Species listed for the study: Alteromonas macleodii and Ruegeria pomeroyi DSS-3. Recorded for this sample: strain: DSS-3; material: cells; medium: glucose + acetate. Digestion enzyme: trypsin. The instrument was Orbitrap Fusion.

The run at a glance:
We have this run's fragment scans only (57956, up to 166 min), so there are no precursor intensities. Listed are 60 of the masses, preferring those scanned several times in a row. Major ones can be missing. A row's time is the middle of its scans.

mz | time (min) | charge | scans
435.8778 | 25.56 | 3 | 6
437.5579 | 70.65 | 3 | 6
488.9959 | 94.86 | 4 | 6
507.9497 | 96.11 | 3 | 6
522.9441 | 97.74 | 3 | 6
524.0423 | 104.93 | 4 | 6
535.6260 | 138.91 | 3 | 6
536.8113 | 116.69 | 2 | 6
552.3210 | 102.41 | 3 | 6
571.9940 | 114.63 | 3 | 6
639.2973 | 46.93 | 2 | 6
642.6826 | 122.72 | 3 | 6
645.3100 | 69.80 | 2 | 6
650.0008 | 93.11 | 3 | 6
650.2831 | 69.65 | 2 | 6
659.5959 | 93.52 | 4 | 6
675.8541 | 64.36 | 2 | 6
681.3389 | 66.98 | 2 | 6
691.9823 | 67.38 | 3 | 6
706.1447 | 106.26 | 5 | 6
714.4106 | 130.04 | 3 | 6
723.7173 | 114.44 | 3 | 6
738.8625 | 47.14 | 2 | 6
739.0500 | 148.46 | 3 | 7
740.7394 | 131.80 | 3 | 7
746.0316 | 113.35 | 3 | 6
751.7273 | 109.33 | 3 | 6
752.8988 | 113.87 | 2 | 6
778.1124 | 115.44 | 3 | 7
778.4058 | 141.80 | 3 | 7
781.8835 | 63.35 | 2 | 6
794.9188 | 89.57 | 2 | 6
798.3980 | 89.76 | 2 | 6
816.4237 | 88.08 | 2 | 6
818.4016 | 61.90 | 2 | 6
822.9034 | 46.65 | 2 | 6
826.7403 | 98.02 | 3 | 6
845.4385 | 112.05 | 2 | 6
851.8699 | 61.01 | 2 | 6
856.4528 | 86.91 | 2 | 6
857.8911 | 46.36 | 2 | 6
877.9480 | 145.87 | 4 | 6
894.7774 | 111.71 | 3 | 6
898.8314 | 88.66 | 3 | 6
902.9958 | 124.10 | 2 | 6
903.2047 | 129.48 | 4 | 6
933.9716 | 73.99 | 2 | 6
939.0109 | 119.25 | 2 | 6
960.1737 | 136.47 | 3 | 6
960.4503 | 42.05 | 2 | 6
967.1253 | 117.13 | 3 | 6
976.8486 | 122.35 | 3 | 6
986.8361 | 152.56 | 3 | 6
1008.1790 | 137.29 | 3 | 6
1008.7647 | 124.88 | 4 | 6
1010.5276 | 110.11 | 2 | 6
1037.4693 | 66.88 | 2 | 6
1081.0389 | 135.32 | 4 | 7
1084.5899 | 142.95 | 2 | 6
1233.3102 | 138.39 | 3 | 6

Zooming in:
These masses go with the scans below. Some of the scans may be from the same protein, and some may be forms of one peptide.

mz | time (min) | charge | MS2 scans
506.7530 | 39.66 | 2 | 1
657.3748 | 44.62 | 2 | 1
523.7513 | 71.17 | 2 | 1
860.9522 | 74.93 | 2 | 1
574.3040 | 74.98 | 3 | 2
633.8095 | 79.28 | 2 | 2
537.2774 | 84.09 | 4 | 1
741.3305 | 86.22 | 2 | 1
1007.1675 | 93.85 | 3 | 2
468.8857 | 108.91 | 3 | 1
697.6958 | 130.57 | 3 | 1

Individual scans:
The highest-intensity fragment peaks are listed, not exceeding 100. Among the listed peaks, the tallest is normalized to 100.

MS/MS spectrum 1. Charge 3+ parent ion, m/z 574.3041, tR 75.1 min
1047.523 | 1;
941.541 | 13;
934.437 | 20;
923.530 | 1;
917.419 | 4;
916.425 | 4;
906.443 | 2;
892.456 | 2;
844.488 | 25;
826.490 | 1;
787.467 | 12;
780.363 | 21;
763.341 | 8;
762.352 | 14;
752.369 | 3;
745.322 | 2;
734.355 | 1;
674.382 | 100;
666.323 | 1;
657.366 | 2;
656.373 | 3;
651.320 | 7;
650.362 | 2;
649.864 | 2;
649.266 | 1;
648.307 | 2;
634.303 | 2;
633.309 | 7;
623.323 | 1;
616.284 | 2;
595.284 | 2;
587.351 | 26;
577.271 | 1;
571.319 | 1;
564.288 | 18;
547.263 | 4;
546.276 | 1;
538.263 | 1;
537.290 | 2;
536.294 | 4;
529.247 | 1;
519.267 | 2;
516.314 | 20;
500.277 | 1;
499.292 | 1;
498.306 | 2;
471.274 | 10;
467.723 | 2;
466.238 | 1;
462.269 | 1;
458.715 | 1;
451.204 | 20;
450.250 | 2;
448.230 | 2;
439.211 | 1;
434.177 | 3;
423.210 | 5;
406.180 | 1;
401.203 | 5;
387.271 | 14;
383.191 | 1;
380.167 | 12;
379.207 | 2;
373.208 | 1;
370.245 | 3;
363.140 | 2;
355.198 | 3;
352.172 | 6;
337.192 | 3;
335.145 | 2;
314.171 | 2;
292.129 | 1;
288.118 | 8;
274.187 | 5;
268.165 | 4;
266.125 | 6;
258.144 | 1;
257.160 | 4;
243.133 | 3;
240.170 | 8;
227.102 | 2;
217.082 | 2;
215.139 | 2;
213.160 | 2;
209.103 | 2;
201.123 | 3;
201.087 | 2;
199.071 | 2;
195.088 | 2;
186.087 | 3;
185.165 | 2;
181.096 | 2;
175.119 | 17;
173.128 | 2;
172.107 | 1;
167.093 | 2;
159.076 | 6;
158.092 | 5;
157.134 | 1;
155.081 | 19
Fragment matches:
175.119: y1
274.187: y2
387.271: y3
516.314: y4
587.351: y5
674.382: y6
787.467: y7
844.488: y8
941.541: y9
471.274: y9^2
186.087: b2
380.167: b4
451.204: b5
564.288: b6
651.320: b7
780.363: b8
439.211: b9^2
934.437: b10
467.723: b10^2
1047.523: b11
257.160: y2-NH3
370.245: y3-NH3
498.306: y4-H2O
499.292: y4-NH3
656.373: y6-H2O
923.530: y9-H2O
462.269: y9-H2O^2
363.140: b4-NH3
434.177: b5-NH3
546.276: b6-H2O
547.263: b6-NH3
633.309: b7-H2O
762.352: b8-H2O
763.341: b8-NH3
916.425: b10-H2O
458.715: b10-H2O^2
158.092: a2
352.172: a4
423.210: a5
536.294: a6
623.323: a7
752.369: a8
906.443: a10
155.081: internal PG
159.076: internal SA
167.093: internal GH-CO
173.128: internal LS-CO
185.165: internal LV-CO
195.088: internal GH
199.071: internal SE-H2O
201.087: internal AE
201.123: internal LS
209.103: internal HA
213.160: internal LV
215.139: internal EL-CO
217.082: internal SE
227.102: internal EP
243.133: internal EL
258.144: internal GIS
266.125: internal AGH
268.165: internal PGI
288.118: internal SAE
314.171: internal AEL
355.198: internal PGIS
379.207: internal GHAL
401.203: internal ALSE
Hits: {"NAGHALSEPGISAELVR": "99%"}

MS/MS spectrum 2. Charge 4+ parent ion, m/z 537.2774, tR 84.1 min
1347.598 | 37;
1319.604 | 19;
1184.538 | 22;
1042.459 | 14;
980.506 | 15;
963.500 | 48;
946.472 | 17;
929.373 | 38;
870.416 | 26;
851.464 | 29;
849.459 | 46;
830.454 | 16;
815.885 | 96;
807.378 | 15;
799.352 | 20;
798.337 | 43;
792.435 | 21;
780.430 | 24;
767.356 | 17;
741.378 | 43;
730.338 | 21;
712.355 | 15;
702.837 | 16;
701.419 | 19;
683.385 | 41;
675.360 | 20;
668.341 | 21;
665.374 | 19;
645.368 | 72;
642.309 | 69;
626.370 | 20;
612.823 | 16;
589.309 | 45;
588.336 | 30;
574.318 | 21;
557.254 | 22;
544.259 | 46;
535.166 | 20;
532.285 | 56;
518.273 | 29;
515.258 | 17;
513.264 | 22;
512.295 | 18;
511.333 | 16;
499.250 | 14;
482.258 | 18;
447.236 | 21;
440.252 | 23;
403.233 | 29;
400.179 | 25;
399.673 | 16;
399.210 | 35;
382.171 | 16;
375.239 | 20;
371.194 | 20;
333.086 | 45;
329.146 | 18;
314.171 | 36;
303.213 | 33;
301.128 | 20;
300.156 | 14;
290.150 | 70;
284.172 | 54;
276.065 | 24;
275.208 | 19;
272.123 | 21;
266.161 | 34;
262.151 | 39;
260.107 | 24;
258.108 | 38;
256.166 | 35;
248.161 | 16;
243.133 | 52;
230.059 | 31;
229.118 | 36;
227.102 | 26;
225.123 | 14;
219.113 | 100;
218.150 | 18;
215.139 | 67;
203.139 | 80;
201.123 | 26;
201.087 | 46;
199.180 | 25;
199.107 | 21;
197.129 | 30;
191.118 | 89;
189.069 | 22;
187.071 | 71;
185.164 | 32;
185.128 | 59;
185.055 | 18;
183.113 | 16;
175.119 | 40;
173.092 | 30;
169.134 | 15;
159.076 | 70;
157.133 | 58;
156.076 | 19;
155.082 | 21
Fragment matches:
284.172: y2
447.236: y3
518.273: y4
589.309: y5
702.837: y12^2
767.356: y13^2
815.885: y14^2
544.259: y14^3
219.113: b2
290.150: b3
403.233: b4
266.161: y2-H2O
807.378: y14-NH3^2
191.118: a2
375.239: a4
256.166: internal AAL
Hits: {"FAALIPENERGDMIAAYHK": "90%"}
Likely also present: C[Carbamidomethyl]DGMALNGFLNDRK/3 at m/z 537.58, with b2 276.065, y2 303.213, b3 333.086, y4 532.285, b5 535.166, y5 645.368, y6 792.435, y7 849.459, y8 963.500

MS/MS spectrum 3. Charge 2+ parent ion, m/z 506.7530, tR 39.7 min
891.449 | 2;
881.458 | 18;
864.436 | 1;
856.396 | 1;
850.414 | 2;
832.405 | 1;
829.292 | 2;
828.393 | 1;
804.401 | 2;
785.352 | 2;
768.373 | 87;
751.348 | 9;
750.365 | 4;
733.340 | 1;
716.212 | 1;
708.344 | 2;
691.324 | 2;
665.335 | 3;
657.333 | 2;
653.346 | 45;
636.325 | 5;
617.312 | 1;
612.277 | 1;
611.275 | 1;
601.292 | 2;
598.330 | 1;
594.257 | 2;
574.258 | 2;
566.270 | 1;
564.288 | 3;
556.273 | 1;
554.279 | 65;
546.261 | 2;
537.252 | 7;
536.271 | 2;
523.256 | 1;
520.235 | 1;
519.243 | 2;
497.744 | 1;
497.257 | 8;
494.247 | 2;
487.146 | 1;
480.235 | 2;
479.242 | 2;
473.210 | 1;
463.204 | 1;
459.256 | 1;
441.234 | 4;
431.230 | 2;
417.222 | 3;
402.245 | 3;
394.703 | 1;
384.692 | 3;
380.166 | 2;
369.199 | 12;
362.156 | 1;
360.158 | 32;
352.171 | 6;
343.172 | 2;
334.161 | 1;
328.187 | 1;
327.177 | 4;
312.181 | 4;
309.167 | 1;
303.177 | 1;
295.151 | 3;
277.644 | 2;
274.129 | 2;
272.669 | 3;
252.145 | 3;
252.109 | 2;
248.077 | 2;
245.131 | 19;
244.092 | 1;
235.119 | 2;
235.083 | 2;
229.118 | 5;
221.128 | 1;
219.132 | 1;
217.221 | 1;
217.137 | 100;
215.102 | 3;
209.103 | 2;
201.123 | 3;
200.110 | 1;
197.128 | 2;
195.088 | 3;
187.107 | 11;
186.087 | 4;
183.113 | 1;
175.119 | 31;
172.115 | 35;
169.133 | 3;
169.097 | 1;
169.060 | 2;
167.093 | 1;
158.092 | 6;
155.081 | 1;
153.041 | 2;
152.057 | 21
Fragment matches:
175.119: y1
312.181: y2
369.199: y3
497.257: y4
554.279: y5
277.644: y5^2
653.346: y6
327.177: y6^2
768.373: y7
384.692: y7^2
881.458: y8
441.234: y8^2
245.131: b2
360.158: b3
158.092: y1-NH3
295.151: y2-NH3
352.171: y3-NH3
480.235: y4-NH3
537.252: y5-NH3
636.325: y6-NH3
750.365: y7-H2O
751.348: y7-NH3
864.436: y8-NH3
217.137: a2
497.744: precursor-H2O^2
167.093: internal GH-CO
186.087: internal GQ
187.107: internal DV-CO
195.088: internal GH
201.123: internal LD-CO
215.102: internal DV
229.118: internal LD
328.187: internal LDV
380.166: internal GQGH
Hits: {"MLDVGQGHR": "99%"}

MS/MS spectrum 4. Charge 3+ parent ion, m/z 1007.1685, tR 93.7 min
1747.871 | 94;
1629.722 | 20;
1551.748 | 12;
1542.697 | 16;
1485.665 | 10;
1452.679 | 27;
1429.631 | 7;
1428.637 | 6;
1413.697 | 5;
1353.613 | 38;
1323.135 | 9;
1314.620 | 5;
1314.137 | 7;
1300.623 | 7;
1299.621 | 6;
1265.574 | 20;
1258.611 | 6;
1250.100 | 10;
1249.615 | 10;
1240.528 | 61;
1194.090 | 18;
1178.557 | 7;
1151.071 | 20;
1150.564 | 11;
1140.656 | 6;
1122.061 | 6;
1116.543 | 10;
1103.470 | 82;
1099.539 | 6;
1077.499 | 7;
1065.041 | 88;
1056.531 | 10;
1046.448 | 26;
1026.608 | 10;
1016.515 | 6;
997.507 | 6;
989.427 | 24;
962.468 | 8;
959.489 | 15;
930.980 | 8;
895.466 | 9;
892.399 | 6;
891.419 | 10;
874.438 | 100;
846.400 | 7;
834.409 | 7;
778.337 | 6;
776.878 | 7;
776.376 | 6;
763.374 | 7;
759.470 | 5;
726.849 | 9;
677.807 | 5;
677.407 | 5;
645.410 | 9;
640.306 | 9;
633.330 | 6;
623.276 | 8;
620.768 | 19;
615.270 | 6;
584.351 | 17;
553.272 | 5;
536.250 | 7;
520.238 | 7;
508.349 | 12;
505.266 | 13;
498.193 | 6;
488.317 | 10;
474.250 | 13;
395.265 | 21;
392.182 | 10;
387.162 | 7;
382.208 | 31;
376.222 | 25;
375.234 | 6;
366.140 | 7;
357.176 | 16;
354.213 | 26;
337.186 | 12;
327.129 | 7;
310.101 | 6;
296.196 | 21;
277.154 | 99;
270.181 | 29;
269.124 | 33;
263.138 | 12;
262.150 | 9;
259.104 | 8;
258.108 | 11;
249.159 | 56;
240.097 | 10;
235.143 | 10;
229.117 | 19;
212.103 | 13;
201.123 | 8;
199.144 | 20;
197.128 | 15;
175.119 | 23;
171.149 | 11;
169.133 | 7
Fragment matches:
175.119: y1
474.250: y4
778.337: y7
989.427: y10
1046.448: y11
1103.470: y12
1240.528: y13
620.768: y13^2
1353.613: y14
1452.679: y15
726.849: y15^2
1551.748: y16
776.376: y16^2
1747.871: y18
874.438: y18^2
930.980: y19^2
959.489: y20^2
1016.515: y21^2
1065.041: y22^2
1122.061: y23^2
1150.564: y24^2
1194.090: y25^2
277.154: b2
376.222: b3
505.266: b4
891.419: b8
229.117: y4-NH3^2
1056.531: y22-NH3^2
249.159: a2
169.133: internal PV-CO
197.128: internal PV
212.103: internal NP
235.143: internal YV-CO
240.097: internal EQ-H2O
258.108: internal EQ
259.104: internal SGN
263.138: internal YV
269.124: internal GNP
296.196: internal PVV
357.176: internal VEQ
382.208: internal PNGI
387.162: internal QSGN
392.182: internal YVE
395.265: internal PVVV
508.349: internal PVVVL
520.238: internal YVEQ
645.410: internal PVVVLH
776.878: y16^2 isotope
1151.071: y24^2 isotope
Hits: {"IYVEQSGNPNGIPVVVLHGGPGGGC[Carbamidomethyl]SPAMR": "99%"}
Likely also present: VVALSGGYSTDQAC[Carbamidomethyl]DLLSR/2 at m/z 1006.49, with b2 199.144, y2 262.150, b3 270.181, y3 375.234, y4 488.317, y6 763.374, y7 834.409, y8 962.468, y9 1077.499, y11 1265.574, y12 1428.637, y13 1485.665, y15 1629.722

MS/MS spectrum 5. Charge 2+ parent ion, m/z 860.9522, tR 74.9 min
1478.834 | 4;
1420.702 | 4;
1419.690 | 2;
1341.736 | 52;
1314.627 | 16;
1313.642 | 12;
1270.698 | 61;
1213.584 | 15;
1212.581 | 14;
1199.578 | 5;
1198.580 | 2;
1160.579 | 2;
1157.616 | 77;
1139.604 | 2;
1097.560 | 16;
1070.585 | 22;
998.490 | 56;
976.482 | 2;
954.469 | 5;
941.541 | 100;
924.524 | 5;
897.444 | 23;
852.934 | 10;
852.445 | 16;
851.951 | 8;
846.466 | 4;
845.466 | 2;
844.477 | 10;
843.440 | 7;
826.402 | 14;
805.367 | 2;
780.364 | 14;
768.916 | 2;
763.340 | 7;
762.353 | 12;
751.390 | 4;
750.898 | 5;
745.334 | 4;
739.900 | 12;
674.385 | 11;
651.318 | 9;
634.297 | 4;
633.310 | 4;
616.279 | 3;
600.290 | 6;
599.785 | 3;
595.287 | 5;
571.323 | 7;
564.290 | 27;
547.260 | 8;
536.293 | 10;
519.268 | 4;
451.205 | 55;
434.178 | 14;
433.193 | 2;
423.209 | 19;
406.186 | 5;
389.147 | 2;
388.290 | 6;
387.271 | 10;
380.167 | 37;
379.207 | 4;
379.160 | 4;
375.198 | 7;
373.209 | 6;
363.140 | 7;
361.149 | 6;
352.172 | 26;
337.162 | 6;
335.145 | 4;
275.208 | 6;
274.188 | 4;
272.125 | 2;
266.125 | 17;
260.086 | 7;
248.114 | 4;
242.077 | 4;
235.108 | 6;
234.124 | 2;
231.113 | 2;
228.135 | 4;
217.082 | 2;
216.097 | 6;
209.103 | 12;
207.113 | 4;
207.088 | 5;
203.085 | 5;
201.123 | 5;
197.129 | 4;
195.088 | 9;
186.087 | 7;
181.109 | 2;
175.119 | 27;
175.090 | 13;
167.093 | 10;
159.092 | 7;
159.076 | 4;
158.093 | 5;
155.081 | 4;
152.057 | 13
The same neutral mass as scan 1, in a different charge state and at about the same time. The peaks in common include scan 1's b6, b7, b8, y1, y2, y3, y6 and y9.
Fragment matches:
175.119: y1
274.188: y2
387.271: y3
674.385: y6
941.541: y9
1070.585: y10
1157.616: y11
1270.698: y12
1341.736: y13
739.900: y14^2
186.087: b2
380.167: b4
451.205: b5
564.290: b6
651.318: b7
780.364: b8
1139.604: y11-H2O
363.140: b4-NH3
433.193: b5-H2O
434.178: b5-NH3
547.260: b6-NH3
633.310: b7-H2O
634.297: b7-NH3
762.353: b8-H2O
763.340: b8-NH3
158.093: a2
352.172: a4
423.209: a5
536.293: a6
851.951: precursor-H2O^2
852.445: precursor-NH3^2
155.081: internal PG
159.076: internal SA
167.093: internal GH-CO
181.109: internal HA-CO
195.088: internal GH
201.123: internal LS
209.103: internal HA
217.082: internal SE
266.125: internal AGH
337.162: internal AGHA
379.207: internal GHAL
Hits: {"NAGHALSEPGISAELVR": "99%"}

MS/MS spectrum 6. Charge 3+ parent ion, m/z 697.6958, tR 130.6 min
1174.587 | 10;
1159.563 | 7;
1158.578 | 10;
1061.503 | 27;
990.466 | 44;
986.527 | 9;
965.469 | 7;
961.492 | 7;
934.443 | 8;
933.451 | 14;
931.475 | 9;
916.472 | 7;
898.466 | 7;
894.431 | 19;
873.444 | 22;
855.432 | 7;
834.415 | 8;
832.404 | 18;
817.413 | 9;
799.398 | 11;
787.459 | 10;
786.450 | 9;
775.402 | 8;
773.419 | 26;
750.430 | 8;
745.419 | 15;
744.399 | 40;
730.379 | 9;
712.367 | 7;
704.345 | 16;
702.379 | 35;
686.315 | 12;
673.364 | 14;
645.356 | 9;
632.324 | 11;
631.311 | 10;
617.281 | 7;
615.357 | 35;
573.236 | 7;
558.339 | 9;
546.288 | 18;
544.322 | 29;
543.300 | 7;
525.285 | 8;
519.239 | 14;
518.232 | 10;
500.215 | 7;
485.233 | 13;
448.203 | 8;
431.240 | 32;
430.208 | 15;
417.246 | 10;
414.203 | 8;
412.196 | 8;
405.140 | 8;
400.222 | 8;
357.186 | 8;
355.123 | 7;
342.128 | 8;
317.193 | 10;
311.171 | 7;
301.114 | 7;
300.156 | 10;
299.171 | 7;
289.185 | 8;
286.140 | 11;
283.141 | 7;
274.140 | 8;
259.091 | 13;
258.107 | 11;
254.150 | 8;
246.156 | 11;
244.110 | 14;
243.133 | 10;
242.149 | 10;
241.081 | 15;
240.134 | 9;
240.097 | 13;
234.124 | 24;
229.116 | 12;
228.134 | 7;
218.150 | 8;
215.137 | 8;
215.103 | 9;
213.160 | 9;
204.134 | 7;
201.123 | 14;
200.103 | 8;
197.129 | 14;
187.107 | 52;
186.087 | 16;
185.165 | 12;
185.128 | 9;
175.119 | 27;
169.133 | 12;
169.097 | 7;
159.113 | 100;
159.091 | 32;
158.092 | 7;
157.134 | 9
Fragment matches: none made
Hits: unassigned
Seems to contain ions of: SVSMADLIVLAGC[Carbamidomethyl]AGVEQAAK/3 at m/z 697.36, with b2 187.107, y2 218.150, b3 274.140, y3 289.185, y4 417.246, y5 546.288, y6 645.356, y7 702.379, y8 773.419, b8 817.413, y9 933.451, y10 990.466, y11 1061.503, y12 1174.587

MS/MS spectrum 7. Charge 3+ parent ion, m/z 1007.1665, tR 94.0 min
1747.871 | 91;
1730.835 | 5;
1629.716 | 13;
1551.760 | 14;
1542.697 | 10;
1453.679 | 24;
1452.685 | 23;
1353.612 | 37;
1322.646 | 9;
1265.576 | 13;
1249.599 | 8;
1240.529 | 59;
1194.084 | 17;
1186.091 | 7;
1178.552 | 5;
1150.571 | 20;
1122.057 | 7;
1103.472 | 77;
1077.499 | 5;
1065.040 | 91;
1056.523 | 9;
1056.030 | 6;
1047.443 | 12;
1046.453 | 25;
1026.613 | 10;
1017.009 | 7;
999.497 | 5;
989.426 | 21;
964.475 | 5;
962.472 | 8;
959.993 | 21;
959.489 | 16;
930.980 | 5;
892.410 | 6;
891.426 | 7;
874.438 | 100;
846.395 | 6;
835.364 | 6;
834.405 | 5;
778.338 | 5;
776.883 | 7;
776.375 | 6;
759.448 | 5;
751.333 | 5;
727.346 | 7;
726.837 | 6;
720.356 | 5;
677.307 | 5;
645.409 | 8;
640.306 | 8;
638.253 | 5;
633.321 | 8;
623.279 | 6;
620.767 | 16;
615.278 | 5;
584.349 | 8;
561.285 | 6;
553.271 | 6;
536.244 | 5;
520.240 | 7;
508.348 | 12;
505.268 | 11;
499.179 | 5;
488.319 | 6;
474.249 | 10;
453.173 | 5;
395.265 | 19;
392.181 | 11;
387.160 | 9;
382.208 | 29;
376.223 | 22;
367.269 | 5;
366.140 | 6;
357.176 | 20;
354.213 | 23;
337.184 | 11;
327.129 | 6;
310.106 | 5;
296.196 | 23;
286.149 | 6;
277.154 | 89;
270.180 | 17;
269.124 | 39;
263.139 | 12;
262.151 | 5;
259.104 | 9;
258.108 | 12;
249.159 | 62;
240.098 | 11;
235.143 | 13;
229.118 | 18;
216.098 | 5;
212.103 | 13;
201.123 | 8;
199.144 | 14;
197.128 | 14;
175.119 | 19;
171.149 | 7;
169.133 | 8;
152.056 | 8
The same precursor as scan 4 and at about the same time. The peaks in common include that scan's y18, y18^2, y19^2, y20^2, y22^2, y23^2, y24^2 and y25^2.
Fragment matches:
175.119: y1
474.249: y4
561.285: y5
778.338: y7
835.364: y8
989.426: y10
1046.453: y11
1103.472: y12
1240.529: y13
620.767: y13^2
1353.612: y14
677.307: y14^2
1452.685: y15
726.837: y15^2
1551.760: y16
776.375: y16^2
1747.871: y18
874.438: y18^2
930.980: y19^2
959.489: y20^2
1065.040: y22^2
1122.057: y23^2
1150.571: y24^2
1194.084: y25^2
1322.646: y27^2
277.154: b2
376.223: b3
505.268: b4
633.321: b5
720.356: b6
891.426: b8
229.118: y4-NH3^2
1730.835: y18-NH3
1056.523: y22-NH3^2
1249.599: y26-NH3^2
249.159: a2
169.133: internal PV-CO
171.149: internal VV-CO
197.128: internal PV
199.144: internal VV
212.103: internal NP
216.098: internal QS
235.143: internal YV-CO
240.098: internal EQ-H2O
258.108: internal EQ
259.104: internal SGN
263.139: internal YV
269.124: internal GNP
296.196: internal PVV
357.176: internal VEQ
382.208: internal PNGI
387.160: internal QSGN
392.181: internal YVE
395.265: internal PVVV
508.348: internal PVVVL
520.240: internal YVEQ
645.409: internal PVVVLH
776.883: y16^2 isotope
959.993: y20^2 isotope
1453.679: y15 isotope
Hits: {"IYVEQSGNPNGIPVVVLHGGPGGGC[Carbamidomethyl]SPAMR": "99%"}

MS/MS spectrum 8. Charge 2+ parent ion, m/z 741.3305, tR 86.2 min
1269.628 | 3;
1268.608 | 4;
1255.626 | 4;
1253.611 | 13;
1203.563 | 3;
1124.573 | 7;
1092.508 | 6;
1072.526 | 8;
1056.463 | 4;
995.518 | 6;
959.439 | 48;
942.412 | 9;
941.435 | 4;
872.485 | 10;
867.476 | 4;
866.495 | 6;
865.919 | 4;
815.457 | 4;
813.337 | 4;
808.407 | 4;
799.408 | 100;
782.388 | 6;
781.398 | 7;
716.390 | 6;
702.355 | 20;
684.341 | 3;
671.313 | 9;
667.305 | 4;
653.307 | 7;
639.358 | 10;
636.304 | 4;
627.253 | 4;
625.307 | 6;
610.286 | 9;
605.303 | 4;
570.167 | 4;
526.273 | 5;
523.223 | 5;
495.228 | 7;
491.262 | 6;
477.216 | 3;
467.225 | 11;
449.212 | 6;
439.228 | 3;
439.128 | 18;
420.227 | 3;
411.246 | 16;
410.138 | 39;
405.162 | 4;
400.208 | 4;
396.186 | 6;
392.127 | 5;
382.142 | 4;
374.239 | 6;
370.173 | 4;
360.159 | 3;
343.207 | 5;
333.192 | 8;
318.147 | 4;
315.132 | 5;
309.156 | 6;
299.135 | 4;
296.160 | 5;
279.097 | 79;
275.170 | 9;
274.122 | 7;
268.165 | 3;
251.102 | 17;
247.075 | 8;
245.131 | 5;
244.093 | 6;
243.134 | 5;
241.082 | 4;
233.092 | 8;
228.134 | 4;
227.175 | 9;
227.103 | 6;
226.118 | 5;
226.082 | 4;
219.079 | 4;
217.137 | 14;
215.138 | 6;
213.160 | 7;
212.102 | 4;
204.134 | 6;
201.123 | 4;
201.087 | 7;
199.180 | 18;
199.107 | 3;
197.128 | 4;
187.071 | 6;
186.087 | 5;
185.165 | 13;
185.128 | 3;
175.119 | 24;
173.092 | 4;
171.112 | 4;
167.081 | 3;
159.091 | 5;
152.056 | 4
Fragment matches:
333.192: y2
491.262: y4
605.303: y5
702.355: y6
799.408: y7
400.208: y7^2
959.439: y8
1072.526: y9
1203.563: y10
279.097: b2
410.138: b3
523.223: b4
684.341: y6-H2O
781.398: y7-H2O
782.388: y7-NH3
941.435: y8-H2O
942.412: y8-NH3
392.127: b3-H2O
251.102: a2
382.142: a3
495.228: a4
212.102: internal PN
217.137: internal MI-CO
219.079: internal DM-CO
245.131: internal MI
247.075: internal DM
274.122: internal IC[Carbamidomethyl]
299.135: internal PNS
309.156: internal PPN
360.159: internal DMI
370.173: internal PNSA
396.186: internal PPNS
405.162: internal MIC[Carbamidomethyl]
467.225: internal PPNSA
653.307: internal PPNSAW
159.091: imm W
Hits: {"YDMIC[Carbamidomethyl]PPNSAWK": "99%"}
Likely also present: ILEEENILDHVR/2 at m/z 740.39, with y1 175.119, b2 227.175, y3 411.246, y4 526.273, y5 639.358, y9 1124.573, y10 1253.611

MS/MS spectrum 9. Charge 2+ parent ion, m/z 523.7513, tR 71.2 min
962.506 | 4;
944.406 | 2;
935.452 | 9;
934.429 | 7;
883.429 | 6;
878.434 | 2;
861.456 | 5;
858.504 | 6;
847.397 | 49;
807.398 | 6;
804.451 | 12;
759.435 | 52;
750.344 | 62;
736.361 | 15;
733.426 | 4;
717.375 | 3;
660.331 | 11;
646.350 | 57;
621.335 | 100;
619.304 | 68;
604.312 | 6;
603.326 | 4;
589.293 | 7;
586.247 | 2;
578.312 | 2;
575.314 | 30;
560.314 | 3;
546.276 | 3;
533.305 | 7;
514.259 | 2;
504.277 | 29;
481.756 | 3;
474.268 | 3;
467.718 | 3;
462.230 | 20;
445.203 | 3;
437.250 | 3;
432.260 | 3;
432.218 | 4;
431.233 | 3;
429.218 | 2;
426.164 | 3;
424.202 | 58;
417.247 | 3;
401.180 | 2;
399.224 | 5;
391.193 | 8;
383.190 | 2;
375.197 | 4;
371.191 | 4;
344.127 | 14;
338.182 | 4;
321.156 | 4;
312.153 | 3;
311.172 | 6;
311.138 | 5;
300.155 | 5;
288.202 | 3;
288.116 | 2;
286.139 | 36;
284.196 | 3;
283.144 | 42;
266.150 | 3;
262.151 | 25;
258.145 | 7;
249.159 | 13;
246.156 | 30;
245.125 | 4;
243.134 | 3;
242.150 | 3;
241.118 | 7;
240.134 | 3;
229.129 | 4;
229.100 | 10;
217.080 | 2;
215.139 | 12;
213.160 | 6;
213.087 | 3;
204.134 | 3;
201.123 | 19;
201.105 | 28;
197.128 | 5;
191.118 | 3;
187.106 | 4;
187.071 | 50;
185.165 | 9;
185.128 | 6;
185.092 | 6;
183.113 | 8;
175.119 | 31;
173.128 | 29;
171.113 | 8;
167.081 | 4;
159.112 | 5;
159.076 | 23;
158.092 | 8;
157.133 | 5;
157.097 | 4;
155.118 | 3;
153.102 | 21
Fragment matches:
175.119: y1
338.182: y2
437.250: y3
621.335: y5
311.172: y5^2
736.361: y6
883.429: y7
311.138: b2
426.164: b3
158.092: y1-NH3
321.156: y2-NH3
603.326: y5-H2O
604.312: y5-NH3
283.144: a2
Hits: {"YFDPSVYR": "99%"}
Likely also present: DAVLALSEAR/2 at m/z 522.79, with b2 187.071, y2 246.156, b3 286.139, y3 375.197, b4 399.224, y4 462.230, y5 575.314, y6 646.350, y7 759.435, y8 858.504

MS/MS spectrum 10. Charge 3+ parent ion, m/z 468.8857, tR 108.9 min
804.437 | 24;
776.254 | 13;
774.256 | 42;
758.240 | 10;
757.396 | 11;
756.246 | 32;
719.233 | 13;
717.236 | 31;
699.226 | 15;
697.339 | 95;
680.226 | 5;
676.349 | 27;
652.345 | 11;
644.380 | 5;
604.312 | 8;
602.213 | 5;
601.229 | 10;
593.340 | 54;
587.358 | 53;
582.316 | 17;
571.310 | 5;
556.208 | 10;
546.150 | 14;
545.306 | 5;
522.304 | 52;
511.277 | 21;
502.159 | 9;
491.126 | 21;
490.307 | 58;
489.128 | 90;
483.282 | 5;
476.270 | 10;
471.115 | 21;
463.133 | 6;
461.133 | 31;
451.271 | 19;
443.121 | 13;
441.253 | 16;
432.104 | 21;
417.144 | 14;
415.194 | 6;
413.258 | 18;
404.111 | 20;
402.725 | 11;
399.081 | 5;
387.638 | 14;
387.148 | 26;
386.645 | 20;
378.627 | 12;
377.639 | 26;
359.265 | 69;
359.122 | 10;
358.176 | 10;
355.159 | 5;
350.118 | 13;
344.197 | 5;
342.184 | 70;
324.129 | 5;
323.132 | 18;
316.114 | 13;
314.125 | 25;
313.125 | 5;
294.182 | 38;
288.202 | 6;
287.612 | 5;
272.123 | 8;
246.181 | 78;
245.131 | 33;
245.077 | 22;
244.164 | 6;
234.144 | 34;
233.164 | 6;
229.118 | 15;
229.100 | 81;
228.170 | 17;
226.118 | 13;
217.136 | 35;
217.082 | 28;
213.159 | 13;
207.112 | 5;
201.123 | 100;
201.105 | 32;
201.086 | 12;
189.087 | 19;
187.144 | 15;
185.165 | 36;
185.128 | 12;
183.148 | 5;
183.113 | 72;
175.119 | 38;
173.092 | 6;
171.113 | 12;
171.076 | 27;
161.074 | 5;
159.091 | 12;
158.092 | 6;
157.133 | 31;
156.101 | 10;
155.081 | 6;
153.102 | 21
Fragment matches: none made
Hits: unassigned
Seems to contain ions of: RWPAADIAAYLR/3 at m/z 468.26, with y1 175.119, y2 288.202, b4 511.277, y4 522.304, b5 582.316, y5 593.340, b6 697.339

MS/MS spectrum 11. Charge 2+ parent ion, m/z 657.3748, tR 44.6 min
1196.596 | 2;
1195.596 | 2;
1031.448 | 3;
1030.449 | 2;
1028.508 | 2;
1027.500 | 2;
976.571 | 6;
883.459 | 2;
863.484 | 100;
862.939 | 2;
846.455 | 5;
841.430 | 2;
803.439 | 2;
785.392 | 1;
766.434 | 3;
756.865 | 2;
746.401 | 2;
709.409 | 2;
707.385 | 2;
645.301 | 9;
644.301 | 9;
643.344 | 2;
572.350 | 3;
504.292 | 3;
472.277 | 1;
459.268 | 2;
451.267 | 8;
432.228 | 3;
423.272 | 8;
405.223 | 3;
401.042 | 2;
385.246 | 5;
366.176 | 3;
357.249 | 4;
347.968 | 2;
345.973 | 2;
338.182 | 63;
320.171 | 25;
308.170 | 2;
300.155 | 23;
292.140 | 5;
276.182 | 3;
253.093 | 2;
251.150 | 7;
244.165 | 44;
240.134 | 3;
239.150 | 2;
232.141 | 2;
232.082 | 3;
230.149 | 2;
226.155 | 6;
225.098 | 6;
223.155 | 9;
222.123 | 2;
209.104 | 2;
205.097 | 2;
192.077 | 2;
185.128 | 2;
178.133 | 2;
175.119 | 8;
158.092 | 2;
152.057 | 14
Fragment matches:
175.119: y1
232.141: y2
459.268: y4
572.350: y5
709.409: y6
766.434: y7
863.484: y8
976.571: y9
338.182: b3
451.267: b4
158.092: y1-NH3
846.455: y8-NH3
320.171: b3-H2O
423.272: a4
223.155: internal HI-CO
225.098: internal SH
251.150: internal HI
292.140: internal PGH
308.170: internal GHI
405.223: internal HIPG
504.292: internal PGHIV
Hits: {"ISHIPGHIVQGR": "99%"}

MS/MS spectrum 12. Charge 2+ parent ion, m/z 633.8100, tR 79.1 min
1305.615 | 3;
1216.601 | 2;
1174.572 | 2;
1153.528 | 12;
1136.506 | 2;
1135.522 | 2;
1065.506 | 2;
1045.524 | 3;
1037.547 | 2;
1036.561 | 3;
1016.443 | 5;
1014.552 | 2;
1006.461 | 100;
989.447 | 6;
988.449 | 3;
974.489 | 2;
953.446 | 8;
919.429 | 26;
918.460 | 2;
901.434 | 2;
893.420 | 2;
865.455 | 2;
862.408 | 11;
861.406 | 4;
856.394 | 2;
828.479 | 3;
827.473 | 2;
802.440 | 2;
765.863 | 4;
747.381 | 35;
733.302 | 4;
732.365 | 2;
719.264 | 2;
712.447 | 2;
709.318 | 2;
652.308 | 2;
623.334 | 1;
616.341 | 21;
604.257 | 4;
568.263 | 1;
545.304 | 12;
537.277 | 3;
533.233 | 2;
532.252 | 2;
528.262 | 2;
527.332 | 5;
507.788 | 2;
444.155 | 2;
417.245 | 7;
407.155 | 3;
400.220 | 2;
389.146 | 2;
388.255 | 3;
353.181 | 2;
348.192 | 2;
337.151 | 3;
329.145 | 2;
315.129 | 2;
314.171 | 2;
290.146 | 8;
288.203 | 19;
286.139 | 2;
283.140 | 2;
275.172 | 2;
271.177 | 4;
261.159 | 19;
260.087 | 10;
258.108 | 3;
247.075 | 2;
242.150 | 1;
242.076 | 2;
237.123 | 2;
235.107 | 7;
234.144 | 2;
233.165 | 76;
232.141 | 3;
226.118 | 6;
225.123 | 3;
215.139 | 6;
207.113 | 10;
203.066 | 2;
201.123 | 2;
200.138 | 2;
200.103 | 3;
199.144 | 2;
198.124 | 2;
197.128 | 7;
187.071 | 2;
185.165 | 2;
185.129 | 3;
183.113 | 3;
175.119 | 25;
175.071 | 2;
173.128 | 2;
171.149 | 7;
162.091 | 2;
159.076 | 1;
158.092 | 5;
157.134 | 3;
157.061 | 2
Fragment matches:
175.119: y1
288.203: y2
417.245: y3
545.304: y4
616.341: y5
747.381: y6
862.408: y7
919.429: y8
1006.461: y9
1153.528: y10
261.159: b2
348.192: b3
158.092: y1-NH3
271.177: y2-NH3
400.220: y3-NH3
988.449: y9-H2O
1135.522: y10-H2O
1136.506: y10-NH3
568.263: y10-H2O^2
233.165: a2
200.103: internal AQ
207.113: internal FS-CO
235.107: internal FS
242.076: internal SGD-H2O
247.075: internal DM
258.108: internal QE
260.087: internal SGD
329.145: internal AQE
407.155: internal FSGD
Hits: {"LFSGDMAQEIR": "99%"}
Likely also present: LAQPFGDNTFR/2 at m/z 633.32, with b2 185.129, y4 537.277, y5 652.308, y7 856.394, y8 953.446

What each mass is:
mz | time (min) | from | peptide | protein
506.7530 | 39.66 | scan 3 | MLDVGQGHR | pip
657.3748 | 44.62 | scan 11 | ISHIPGHIVQGR | pip
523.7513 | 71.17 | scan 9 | YFDPSVYR | pip
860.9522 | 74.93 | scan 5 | NAGHALSEPGISAELVR | pip
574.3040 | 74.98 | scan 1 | NAGHALSEPGISAELVR | pip
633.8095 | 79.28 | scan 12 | LFSGDMAQEIR | pip
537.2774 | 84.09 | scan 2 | FAALIPENERGDMIAAYHK | pip
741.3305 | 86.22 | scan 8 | YDMIC[Carbamidomethyl]PPNSAWK | pip
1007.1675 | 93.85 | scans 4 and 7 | IYVEQSGNPNGIPVVVLHGGPGGGC[Carbamidomethyl]SPAMR | pip
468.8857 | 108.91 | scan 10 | not assigned | -
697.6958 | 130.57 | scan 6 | not assigned | -

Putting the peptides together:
- Scans 1, 2, 3, 4, 5, 7, 8, 9, 11 and 12: 8 peptides of Proline iminopeptidase (pip, A0A850LM08). These scans cover residues 25-63, 65-72, 172-190, 192-202, 261-284 and 299-315 of its 326 residues.